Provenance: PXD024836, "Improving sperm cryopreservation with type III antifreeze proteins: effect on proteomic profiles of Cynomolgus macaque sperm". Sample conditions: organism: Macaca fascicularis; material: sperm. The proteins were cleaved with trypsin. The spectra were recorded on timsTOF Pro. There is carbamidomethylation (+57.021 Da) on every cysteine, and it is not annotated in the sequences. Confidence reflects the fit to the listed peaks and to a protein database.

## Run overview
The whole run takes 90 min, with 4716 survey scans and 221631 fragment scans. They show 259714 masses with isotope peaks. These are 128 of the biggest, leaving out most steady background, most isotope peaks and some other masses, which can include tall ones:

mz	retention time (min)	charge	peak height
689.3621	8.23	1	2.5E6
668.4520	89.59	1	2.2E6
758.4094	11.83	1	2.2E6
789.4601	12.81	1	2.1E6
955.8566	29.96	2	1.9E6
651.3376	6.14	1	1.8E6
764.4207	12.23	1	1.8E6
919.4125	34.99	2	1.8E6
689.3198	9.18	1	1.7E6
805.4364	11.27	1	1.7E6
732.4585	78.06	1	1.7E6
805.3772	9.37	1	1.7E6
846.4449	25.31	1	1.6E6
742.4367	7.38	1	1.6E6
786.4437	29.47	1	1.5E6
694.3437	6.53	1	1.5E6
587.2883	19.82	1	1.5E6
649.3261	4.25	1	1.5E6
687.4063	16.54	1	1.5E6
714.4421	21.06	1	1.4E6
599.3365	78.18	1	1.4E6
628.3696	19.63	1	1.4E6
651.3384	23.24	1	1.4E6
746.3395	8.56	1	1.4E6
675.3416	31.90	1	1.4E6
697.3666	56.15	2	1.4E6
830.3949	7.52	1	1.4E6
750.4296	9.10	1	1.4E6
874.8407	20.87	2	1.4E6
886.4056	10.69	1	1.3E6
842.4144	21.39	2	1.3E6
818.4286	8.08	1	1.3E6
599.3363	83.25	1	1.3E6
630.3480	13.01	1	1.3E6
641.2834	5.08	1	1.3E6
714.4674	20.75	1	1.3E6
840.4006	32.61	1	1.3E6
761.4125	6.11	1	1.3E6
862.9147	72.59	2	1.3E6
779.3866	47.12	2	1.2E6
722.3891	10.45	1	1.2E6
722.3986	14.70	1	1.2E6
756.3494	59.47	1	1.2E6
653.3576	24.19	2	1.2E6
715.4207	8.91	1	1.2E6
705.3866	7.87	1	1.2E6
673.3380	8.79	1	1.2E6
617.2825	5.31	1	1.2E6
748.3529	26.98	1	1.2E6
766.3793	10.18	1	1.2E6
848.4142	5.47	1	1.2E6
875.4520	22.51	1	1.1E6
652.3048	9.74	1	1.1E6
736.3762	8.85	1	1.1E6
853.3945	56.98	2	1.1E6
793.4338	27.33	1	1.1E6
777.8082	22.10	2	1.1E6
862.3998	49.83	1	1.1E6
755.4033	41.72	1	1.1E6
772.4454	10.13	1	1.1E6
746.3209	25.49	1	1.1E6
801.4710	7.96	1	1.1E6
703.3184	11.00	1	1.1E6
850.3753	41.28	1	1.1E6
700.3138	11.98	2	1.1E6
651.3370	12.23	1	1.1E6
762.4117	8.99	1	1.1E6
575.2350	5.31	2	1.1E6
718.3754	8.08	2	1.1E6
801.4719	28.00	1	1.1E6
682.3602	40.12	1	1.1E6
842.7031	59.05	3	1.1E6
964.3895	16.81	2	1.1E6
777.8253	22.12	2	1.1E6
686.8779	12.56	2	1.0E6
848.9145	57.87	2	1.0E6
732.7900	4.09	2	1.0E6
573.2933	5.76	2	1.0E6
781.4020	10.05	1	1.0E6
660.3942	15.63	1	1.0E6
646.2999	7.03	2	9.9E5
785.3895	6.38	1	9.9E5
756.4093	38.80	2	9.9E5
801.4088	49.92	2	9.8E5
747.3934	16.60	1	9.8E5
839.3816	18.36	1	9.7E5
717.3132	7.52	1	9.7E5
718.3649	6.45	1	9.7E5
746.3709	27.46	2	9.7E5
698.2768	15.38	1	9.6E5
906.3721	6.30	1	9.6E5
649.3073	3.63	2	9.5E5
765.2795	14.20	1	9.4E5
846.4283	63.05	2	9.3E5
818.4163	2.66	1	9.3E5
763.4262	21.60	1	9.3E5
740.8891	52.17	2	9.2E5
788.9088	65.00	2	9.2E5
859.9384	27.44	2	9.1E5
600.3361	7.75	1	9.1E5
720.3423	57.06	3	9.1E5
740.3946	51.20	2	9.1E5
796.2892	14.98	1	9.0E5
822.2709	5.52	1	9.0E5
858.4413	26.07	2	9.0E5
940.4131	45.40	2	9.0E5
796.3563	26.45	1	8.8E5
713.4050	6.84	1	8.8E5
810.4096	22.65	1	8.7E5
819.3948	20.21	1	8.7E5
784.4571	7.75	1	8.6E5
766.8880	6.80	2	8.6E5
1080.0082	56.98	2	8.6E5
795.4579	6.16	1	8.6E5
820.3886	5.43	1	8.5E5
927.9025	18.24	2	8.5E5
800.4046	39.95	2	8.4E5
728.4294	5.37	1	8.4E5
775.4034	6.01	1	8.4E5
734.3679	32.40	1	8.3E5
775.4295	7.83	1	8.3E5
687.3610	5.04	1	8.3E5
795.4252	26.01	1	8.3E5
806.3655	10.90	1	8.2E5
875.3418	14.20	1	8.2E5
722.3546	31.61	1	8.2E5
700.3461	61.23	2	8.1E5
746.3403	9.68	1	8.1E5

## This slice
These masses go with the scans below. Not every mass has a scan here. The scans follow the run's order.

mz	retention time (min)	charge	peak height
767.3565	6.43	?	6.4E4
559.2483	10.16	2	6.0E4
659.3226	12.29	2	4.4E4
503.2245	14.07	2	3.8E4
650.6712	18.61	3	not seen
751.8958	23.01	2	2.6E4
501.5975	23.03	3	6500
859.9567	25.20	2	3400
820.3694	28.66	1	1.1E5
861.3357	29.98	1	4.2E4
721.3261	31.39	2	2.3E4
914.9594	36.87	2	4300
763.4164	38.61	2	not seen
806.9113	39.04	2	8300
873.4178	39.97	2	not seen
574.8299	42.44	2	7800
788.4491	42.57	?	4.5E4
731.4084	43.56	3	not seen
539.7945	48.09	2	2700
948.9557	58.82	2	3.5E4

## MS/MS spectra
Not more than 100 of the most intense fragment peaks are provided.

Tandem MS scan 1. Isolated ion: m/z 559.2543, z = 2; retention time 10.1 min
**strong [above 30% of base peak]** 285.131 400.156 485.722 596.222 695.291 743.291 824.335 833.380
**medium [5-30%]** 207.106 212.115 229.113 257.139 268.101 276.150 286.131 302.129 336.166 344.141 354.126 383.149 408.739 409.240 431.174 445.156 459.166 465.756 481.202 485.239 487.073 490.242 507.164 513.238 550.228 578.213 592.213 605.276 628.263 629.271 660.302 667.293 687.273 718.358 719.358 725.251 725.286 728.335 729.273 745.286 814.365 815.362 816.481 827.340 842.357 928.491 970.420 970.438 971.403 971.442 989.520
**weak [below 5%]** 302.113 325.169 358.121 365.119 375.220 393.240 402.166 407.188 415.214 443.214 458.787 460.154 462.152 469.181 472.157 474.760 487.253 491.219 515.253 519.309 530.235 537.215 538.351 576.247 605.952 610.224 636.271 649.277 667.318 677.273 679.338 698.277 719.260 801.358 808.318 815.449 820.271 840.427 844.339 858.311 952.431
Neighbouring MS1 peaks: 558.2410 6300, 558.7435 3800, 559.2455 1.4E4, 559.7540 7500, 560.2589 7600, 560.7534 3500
Leading candidate: FHDIDDVEK
Confidence: 0.99
Explained peaks: 257.139 a2; 276.150 y2; 285.131 b2; 344.141 DID internal; 375.220 y3; 400.156 b3; 459.166 DIDD internal; 481.202 HDID internal; 485.722 y8++; 490.242 y4; 513.238 b4; 605.276 y5; 628.263 b5; 718.358 y6; 725.286 b6-H2O; 743.291 b6; 814.365 a7; 815.362 y7-H2O; 824.335 b7-H2O; 833.380 y7; 842.357 b7; 952.431 y8-H2O; 970.438 y8; 971.403 b8; 971.442 y8 M+1

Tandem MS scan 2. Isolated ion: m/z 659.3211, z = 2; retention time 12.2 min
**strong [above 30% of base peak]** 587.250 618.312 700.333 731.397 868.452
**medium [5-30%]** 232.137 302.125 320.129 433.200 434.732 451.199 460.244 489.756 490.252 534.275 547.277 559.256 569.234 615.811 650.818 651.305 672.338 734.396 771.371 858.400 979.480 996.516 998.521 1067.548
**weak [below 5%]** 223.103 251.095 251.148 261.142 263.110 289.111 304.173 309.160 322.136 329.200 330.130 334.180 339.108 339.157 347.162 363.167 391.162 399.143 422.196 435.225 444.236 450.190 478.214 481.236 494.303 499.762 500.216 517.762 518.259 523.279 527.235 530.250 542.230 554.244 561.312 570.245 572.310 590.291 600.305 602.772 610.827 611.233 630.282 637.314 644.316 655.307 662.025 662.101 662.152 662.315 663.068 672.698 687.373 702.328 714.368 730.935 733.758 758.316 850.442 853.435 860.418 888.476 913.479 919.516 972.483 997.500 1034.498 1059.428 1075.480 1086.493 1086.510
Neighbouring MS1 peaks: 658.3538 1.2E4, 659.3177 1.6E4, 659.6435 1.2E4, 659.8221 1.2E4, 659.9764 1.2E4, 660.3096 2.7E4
Leading candidate: SYAQHIASIDGR
Confidence: 0.99
Explained peaks: 223.103 a2; 232.137 y2; 251.148 HI internal; 322.136 b3; 347.162 y3; 422.196 a4; 434.732 y8++; 450.190 b4; 460.244 y4; 489.756 y9-H2O++; 490.252 y9-NH3++; 500.216 YAQH internal; 530.250 y5-NH3; 534.275 y10++; 547.277 y5; 559.256 a5; 569.234 b5-H2O; 587.250 b5; 600.305 y6-H2O; 615.811 y11++; 618.312 y6; 650.818 precursor-NH3++; 672.338 a6; 700.333 b6; 714.368 y7-NH3; 731.397 y7; 771.371 b7; 850.442 y8-H2O; 858.400 b8; 868.452 y8; 979.480 y9-NH3; 996.516 y9; 1067.548 y10; 1086.510 b10

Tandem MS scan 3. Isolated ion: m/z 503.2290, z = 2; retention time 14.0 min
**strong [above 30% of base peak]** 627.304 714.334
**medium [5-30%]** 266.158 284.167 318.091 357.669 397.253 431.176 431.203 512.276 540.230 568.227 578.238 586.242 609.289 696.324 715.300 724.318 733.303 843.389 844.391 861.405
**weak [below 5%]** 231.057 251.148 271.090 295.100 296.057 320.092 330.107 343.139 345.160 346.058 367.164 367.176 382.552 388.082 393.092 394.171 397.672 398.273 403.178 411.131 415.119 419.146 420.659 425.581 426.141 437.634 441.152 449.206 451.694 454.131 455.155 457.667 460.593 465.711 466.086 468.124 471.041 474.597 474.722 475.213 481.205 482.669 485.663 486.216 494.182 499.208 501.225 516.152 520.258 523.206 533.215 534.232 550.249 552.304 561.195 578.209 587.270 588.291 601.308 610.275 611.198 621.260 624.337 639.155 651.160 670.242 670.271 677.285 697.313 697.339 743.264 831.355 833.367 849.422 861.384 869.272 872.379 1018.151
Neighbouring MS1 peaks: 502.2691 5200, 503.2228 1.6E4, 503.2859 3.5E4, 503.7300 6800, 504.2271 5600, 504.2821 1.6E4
Leading candidate: GSFSDDLHK
Confidence: 0.99
Explained peaks: 231.057 DD internal; 251.148 LH internal; 266.158 y2-H2O; 284.167 y2; 318.091 SDD internal; 357.669 y6++; 397.253 y3; 431.203 y7++; 465.711 y8-H2O++; 474.722 y8++; 494.182 b5; 512.276 y4; 609.289 y5-H2O; 610.275 y5-NH3; 627.304 y5; 696.324 y6-H2O; 697.313 y6-NH3; 714.334 y6; 843.389 y7-H2O; 861.405 y7

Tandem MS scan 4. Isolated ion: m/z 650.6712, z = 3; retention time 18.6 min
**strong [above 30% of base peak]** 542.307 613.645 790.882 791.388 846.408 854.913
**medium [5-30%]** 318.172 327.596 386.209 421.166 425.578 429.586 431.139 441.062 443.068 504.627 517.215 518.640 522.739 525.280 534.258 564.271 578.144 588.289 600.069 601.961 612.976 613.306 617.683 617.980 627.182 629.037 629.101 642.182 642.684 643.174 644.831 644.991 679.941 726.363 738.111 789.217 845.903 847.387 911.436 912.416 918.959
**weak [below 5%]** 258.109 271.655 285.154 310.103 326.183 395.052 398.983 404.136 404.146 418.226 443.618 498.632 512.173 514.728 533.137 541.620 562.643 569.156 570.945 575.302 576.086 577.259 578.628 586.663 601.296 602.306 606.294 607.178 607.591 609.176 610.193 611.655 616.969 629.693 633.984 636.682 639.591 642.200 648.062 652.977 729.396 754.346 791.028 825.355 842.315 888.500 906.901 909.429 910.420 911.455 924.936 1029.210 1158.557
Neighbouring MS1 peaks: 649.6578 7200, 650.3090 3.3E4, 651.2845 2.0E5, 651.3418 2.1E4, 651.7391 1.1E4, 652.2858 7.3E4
Leading candidate: LKQEYLLQYNDPNRR
Confidence: 0.99
Explained peaks: 271.655 y4++; 421.166 QEY internal; 522.739 y8-H2O++; 525.280 y4-NH3; 542.307 y4; 588.289 y9++; 612.976 y14+++; 613.306 y14+++ M+1; 613.645 y14+++ M+2; 644.831 y10++; 644.991 precursor-NH3+++; 726.363 y11++; 754.346 y6-NH3; 790.882 y12++; 791.388 y12++ M+1; 845.903 y13-H2O++; 854.913 y13++; 888.500 b7; 918.959 y14++; 1158.557 y9-NH3

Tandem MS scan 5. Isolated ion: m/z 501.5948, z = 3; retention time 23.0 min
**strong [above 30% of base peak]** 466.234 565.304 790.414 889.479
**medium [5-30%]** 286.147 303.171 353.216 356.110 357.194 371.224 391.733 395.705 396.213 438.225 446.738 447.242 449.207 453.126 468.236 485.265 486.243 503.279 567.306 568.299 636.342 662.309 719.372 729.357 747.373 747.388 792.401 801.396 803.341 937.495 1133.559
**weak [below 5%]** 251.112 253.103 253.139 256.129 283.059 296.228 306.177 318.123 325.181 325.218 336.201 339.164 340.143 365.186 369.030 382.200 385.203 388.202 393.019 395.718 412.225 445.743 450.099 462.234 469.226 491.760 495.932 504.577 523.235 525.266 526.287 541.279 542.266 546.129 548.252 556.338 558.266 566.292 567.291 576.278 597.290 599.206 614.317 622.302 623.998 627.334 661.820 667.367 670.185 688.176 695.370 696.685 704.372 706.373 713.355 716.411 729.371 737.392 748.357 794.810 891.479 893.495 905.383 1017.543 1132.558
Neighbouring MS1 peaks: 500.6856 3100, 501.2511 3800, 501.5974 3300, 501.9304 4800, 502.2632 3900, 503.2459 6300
Leading candidate: EKLDQVAT(-18.01)AVYQR
Confidence: 0.85
Explained peaks: 286.147 y2-NH3; 303.171 y2; 353.216 b3-H2O; 357.194 b6++; 371.224 b3; 395.718 y7++; 449.207 y3-NH3; 462.234 AVYQ internal; 466.234 y3; 468.236 b4-H2O; 469.226 b4-NH3; 485.265 KLDQ internal; 486.243 b4; 495.932 precursor-NH3+++; 558.266 y10-NH3++; 565.304 y4; 597.290 b5-NH3; 614.317 b5; 636.342 y5; 695.370 b6-H2O; 719.372 y6; 790.414 y7; 889.479 y8; 1017.543 y9; 1132.558 y10; 1133.559 y10 M+1

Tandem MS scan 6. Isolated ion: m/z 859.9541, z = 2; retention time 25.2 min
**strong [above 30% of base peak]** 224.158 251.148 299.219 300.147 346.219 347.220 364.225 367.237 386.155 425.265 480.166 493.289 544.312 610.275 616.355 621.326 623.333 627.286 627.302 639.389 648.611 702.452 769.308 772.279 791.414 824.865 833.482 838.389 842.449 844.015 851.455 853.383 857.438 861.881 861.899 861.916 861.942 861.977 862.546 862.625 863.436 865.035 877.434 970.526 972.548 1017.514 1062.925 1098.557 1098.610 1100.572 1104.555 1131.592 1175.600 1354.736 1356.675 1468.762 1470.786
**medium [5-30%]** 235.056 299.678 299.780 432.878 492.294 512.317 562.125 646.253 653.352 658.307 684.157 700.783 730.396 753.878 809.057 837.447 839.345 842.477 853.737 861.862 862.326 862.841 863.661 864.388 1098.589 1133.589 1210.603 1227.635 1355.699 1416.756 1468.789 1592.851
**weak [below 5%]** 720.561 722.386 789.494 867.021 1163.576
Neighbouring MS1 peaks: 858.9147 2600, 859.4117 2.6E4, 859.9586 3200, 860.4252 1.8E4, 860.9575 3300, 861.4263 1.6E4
Leading candidate: HLLQEQQLNALQQR
Confidence: 0.99
Explained peaks: 251.148 b2; 346.219 b3-H2O; 364.225 b3; 492.294 b4; 544.312 y4; 621.326 b5; 842.477 y7; 851.455 precursor-NH3++; 877.434 b7; 970.526 y8; 1098.610 y9; 1104.555 b9; 1175.600 b10; 1210.603 y10-NH3; 1227.635 y10; 1355.699 y11; 1416.756 b12; 1468.789 y12

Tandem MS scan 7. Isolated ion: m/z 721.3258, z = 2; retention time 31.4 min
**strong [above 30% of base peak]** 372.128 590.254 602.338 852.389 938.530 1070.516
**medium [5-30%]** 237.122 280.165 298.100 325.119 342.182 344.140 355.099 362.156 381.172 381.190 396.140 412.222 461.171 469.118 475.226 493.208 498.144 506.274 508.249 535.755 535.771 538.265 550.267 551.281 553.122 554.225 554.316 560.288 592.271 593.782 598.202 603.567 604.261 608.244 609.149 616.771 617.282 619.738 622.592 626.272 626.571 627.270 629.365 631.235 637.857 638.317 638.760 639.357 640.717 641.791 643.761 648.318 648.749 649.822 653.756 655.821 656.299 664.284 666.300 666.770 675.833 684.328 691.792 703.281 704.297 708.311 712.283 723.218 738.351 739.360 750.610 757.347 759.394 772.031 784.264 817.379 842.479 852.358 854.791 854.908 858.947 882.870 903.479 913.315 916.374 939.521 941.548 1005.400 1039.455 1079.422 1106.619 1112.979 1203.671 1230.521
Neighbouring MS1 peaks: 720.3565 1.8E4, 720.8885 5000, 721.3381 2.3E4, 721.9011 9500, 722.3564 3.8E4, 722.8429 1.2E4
Leading candidate: PNCPGVINPGECK
Confidence: 0.80
Explained peaks: 344.140 a3; 355.099 b3-NH3; 372.128 b3; 493.208 y4; 535.771 y10++; 590.254 y5; 608.244 b6-NH3; 664.284 y12-NH3++; 704.297 y6; 738.351 b7; 817.379 y7; 852.389 b8; 1070.516 y10

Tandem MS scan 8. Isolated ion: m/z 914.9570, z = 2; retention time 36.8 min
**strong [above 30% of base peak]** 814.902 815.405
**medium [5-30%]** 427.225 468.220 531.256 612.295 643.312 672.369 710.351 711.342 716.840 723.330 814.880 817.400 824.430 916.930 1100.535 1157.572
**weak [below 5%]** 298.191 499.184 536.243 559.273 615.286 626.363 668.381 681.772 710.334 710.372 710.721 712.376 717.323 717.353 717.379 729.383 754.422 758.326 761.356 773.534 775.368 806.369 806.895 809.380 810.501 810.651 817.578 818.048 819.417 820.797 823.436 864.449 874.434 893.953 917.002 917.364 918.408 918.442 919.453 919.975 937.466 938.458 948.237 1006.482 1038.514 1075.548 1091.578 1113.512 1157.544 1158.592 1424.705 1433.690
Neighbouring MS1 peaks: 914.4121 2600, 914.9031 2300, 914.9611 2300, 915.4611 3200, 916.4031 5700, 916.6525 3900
Leading candidate: TVPVFQGYNLPHATER
Confidence: 0.99
Explained peaks: 536.243 PHATE internal; 643.312 y11++; 672.369 b6; 710.351 y6; 712.376 b7-NH3; 716.840 y12++; 729.383 b7; 814.902 y14++; 815.405 y14++ M+1; 823.436 y7; 864.449 y15++; 874.434 b8-H2O; 919.453 y8-H2O; 937.466 y8; 1006.482 b9; 1100.535 y9; 1157.572 y10; 1424.705 b13

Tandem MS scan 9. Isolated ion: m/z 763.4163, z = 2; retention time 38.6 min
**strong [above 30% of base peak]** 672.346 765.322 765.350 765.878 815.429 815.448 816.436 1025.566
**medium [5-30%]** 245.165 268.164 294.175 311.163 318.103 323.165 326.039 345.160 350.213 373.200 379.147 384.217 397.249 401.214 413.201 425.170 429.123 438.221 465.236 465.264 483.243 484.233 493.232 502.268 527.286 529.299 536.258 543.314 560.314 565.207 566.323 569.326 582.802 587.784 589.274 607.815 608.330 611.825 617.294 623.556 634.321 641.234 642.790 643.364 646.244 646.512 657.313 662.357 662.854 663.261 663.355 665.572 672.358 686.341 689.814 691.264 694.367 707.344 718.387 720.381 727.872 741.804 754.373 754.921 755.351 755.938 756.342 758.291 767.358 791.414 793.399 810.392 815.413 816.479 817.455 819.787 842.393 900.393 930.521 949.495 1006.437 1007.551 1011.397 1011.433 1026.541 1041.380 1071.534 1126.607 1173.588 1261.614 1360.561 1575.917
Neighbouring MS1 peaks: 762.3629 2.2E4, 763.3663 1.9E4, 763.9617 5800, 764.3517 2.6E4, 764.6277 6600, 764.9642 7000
Leading candidate: ALTNTPIPGTYHLK
Confidence: 0.90
Explained peaks: 268.164 b3-H2O; 397.249 y3; 483.243 b5-H2O; 484.233 b5-NH3; 560.314 y4; 611.825 y11-H2O++; 643.364 y5-H2O; 662.357 y12-H2O++; 662.854 y12-NH3++; 694.367 b7-NH3; 718.387 y6; 754.921 precursor-NH3++; 791.414 b8-NH3; 815.448 y7; 949.495 b10-NH3; 1007.551 y9-H2O; 1025.566 y9; 1126.607 y10

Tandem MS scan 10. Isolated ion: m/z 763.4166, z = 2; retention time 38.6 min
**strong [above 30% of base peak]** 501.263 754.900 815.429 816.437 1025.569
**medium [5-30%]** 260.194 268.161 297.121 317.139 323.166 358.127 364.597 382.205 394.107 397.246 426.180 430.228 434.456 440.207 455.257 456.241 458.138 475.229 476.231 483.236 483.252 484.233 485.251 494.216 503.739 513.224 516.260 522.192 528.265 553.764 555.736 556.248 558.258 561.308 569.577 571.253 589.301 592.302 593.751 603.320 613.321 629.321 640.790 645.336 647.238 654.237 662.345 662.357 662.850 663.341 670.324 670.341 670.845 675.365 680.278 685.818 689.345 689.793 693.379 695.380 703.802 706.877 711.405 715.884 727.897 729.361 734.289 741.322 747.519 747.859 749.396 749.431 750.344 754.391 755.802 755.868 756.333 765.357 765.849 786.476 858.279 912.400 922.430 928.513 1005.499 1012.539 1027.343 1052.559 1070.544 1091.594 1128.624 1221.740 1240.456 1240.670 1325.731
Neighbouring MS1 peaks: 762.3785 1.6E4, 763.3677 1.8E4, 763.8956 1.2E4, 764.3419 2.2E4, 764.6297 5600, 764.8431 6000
Same precursor as scan 9 and at about the same time. The peaks in common include scan 9's y3, y7 and y9.
Leading candidate: ALTNTPIPGTYHLK
Confidence: 0.90
Explained peaks: 260.194 y2; 268.161 b3-H2O; 382.205 b4-H2O; 397.246 y3; 430.228 LTNT internal; 456.241 y8-NH3++; 483.252 b5-H2O; 484.233 b5-NH3; 501.263 b5; 556.248 PGTYH internal; 629.321 PIPGTY internal; 662.357 y12-H2O++; 662.850 y12-NH3++; 693.379 b7-H2O; 711.405 b7; 727.897 y13++; 754.900 precursor-NH3++; 815.429 y7; 816.437 y7 M+1; 928.513 y8; 1025.569 y9; 1240.670 y11

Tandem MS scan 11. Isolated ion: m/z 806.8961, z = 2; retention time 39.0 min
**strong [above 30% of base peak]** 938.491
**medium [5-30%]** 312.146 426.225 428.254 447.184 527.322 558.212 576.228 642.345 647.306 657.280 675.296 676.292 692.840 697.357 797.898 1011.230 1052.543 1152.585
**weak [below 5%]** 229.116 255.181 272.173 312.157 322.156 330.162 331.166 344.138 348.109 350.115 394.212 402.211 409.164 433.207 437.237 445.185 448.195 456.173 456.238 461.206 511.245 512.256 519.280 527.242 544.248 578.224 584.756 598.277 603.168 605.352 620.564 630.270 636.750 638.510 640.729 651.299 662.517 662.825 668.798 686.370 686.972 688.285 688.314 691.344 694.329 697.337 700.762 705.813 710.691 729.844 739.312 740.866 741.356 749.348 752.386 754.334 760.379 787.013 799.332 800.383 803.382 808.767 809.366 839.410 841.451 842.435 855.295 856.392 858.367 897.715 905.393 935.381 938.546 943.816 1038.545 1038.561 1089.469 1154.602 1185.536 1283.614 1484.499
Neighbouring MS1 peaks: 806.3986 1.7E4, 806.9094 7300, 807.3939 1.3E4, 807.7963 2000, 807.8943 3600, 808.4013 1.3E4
Leading candidate: EVTMDVPAQDVPGVR
Confidence: 0.99
Explained peaks: 229.116 b2; 312.157 b3-H2O; 330.162 b3; 428.254 y4; 433.207 a4; 447.184 VTMD internal; 461.206 b4; 511.245 PAQDV internal; 519.280 y10++; 527.322 y5; 558.212 b5-H2O; 576.228 b5; 642.345 y6; 657.280 b6-H2O; 675.296 b6; 692.840 y13++; 752.386 y7-H2O; 754.334 b7-H2O; 797.898 precursor-H2O++; 841.451 y8; 938.491 y9; 1152.585 y11; 1185.536 b11; 1283.614 y12

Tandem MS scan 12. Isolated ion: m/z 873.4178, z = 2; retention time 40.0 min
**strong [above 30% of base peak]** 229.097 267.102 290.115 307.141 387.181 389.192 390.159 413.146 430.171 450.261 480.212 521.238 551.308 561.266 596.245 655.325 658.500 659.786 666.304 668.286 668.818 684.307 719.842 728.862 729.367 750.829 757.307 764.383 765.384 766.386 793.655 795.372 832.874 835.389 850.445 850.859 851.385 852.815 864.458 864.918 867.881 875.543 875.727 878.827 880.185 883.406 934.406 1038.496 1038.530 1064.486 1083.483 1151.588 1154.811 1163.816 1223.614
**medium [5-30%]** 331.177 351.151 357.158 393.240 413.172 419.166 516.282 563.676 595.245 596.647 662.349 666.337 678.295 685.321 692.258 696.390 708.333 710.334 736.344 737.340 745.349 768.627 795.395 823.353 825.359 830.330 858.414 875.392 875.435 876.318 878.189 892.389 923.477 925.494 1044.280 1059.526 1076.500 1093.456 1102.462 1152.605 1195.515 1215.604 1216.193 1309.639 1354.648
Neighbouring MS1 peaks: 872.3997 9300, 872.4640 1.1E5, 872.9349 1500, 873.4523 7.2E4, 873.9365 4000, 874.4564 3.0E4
Leading candidate: SMAFSALDKEDTGFVK
Confidence: 0.99
Explained peaks: 290.115 b3; 393.240 y3; 419.166 b4-H2O; 450.261 y4; 551.308 y5; 595.245 b6; 655.325 y12++; 666.337 y6; 668.286 b13-H2O++; 708.333 b7; 719.842 y13-H2O++; 728.862 y13++; 750.829 b14++; 764.383 y14++; 795.395 y7; 823.353 b8; 864.918 precursor-NH3++; 923.477 y8; 934.406 b9-NH3; 1038.496 y9; 1151.588 y10; 1195.515 b11; 1309.639 y12

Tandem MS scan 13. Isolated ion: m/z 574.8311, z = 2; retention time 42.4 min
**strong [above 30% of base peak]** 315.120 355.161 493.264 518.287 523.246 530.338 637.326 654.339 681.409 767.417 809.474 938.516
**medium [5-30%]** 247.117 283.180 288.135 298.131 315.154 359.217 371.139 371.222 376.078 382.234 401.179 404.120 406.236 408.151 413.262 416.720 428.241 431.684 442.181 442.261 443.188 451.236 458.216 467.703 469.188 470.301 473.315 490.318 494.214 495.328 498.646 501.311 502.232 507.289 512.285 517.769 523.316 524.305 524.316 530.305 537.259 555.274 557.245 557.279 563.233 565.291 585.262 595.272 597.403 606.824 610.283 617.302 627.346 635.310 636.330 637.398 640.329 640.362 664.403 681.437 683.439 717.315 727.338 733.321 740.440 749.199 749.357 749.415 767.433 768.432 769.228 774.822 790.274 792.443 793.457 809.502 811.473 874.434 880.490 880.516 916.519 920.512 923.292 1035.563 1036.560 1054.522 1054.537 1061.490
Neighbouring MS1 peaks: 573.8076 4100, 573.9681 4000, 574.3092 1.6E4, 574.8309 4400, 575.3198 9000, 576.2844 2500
Leading candidate: IPEQSVLLLH
Confidence: 0.99
Explained peaks: 382.234 y3; 495.328 y4; 518.287 y9++; 537.259 b5-H2O; 555.274 b5; 636.330 b6-H2O; 637.326 b6-NH3; 654.339 b6; 681.437 y6; 749.415 b7-H2O; 767.433 b7; 792.443 y7-NH3; 809.474 y7; 880.516 b8; 920.512 y8-H2O; 938.516 y8; 1035.563 y9

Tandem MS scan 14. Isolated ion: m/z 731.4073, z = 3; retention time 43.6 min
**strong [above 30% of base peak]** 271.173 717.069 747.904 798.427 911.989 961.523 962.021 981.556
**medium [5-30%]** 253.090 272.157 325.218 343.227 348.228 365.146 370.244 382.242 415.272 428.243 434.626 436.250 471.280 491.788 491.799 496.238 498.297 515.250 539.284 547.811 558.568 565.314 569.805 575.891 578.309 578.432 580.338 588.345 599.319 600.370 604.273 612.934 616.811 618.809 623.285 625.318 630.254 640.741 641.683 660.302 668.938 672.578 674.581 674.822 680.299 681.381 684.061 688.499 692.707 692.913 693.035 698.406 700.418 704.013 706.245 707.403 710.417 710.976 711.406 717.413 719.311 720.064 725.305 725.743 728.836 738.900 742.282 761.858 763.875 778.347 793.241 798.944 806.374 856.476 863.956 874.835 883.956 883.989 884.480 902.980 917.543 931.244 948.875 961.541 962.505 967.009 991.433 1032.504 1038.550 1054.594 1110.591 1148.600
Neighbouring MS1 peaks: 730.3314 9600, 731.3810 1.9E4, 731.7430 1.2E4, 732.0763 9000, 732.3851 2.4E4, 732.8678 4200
Leading candidate: VK(+43.01)VGGLTPSLSEPHSTLVTVK
Confidence: 0.40
Explained peaks: 271.173 b2; 272.157 GLT internal; 370.244 b3; 498.297 b10++; 580.338 b6-NH3; 599.319 y11++; 681.381 b7-NH3; 698.406 b7; 725.743 precursor-NH3+++; 738.900 y14-H2O++; 747.904 y14++; 798.427 y15++; 902.980 y18-H2O++; 911.989 y18++; 961.541 y19++; 981.556 y9; 1038.550 y20-NH3++; 1110.591 y10

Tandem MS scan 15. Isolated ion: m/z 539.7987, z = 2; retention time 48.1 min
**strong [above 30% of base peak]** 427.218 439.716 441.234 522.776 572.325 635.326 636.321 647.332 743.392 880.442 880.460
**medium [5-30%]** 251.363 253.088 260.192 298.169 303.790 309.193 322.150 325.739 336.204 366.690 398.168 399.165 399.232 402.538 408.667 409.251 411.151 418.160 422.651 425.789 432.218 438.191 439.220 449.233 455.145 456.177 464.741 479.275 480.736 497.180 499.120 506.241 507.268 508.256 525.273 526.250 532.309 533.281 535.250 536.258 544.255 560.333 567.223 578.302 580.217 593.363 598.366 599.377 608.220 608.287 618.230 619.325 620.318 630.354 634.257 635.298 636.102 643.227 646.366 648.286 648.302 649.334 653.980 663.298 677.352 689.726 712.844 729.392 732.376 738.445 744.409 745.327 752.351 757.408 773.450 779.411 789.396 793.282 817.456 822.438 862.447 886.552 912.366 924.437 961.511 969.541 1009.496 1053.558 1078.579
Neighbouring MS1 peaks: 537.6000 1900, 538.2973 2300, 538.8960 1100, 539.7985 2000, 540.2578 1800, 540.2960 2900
Leading candidate: VVHGGGAGPISK
Confidence: 0.99
Explained peaks: 336.204 b3; 366.690 b9++; 432.218 y10-NH3++; 507.268 b6; 578.302 b7; 635.326 b8; 732.376 b9; 743.392 y9; 862.447 y10-H2O; 880.460 y10; 961.511 y11-H2O

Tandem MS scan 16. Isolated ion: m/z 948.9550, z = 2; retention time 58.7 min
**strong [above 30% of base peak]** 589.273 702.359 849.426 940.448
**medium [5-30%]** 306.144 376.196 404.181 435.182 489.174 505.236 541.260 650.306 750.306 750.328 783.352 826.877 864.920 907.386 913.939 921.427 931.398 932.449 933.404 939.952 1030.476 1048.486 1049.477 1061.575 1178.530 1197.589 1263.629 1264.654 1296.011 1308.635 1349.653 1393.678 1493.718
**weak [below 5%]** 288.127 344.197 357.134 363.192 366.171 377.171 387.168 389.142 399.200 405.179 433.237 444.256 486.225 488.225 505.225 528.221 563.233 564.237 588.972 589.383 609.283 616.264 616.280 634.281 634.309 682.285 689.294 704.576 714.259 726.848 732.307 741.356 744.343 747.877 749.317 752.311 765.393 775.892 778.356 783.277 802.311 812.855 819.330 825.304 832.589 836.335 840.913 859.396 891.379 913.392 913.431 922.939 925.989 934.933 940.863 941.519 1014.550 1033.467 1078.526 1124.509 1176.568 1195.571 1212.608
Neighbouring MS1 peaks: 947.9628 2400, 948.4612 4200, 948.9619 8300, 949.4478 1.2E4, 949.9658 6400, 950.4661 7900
Leading candidate: AQGFTEDSIVFLPQ(+0.98)TDK
Confidence: 0.65
Explained peaks: 306.144 GFT internal; 363.192 y3; 387.168 b4-NH3; 435.182 GFTE internal; 505.236 b5; 589.273 y5; 616.264 b6-H2O; 634.281 b6; 702.359 y6; 749.317 b7; 836.335 b8; 840.913 y15-NH3++; 849.426 y7; 913.431 y16++; 913.939 y16++ M+1; 931.398 b9-H2O; 939.952 precursor-H2O++; 940.448 precursor-NH3++; 1030.476 b10-H2O; 1048.486 b10; 1061.575 y9; 1178.530 b11-NH3; 1195.571 b11; 1263.629 y11; 1308.635 b12; 1493.718 y13

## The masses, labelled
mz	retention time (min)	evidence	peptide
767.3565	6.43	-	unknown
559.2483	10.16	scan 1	FHDIDDVEK
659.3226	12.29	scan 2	SYAQHIASIDGR
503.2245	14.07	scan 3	GSFSDDLHK
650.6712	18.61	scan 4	LKQEYLLQYNDPNRR
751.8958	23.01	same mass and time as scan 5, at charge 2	EKLDQVAT(-18.01)AVYQR
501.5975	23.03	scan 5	EKLDQVAT(-18.01)AVYQR
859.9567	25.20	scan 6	HLLQEQQLNALQQR
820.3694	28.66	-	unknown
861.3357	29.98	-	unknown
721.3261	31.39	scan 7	PNCPGVINPGECK (uncertain)
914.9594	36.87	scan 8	TVPVFQGYNLPHATER
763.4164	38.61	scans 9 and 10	ALTNTPIPGTYHLK
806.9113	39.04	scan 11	EVTMDVPAQDVPGVR
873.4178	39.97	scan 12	SMAFSALDKEDTGFVK
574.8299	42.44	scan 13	IPEQSVLLLH
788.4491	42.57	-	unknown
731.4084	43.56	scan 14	VK(+43.01)VGGLTPSLSEPHSTLVTVK (only a guess)
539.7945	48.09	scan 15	VVHGGGAGPISK
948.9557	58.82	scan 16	AQGFTEDSIVFLPQ(+0.98)TDK (uncertain)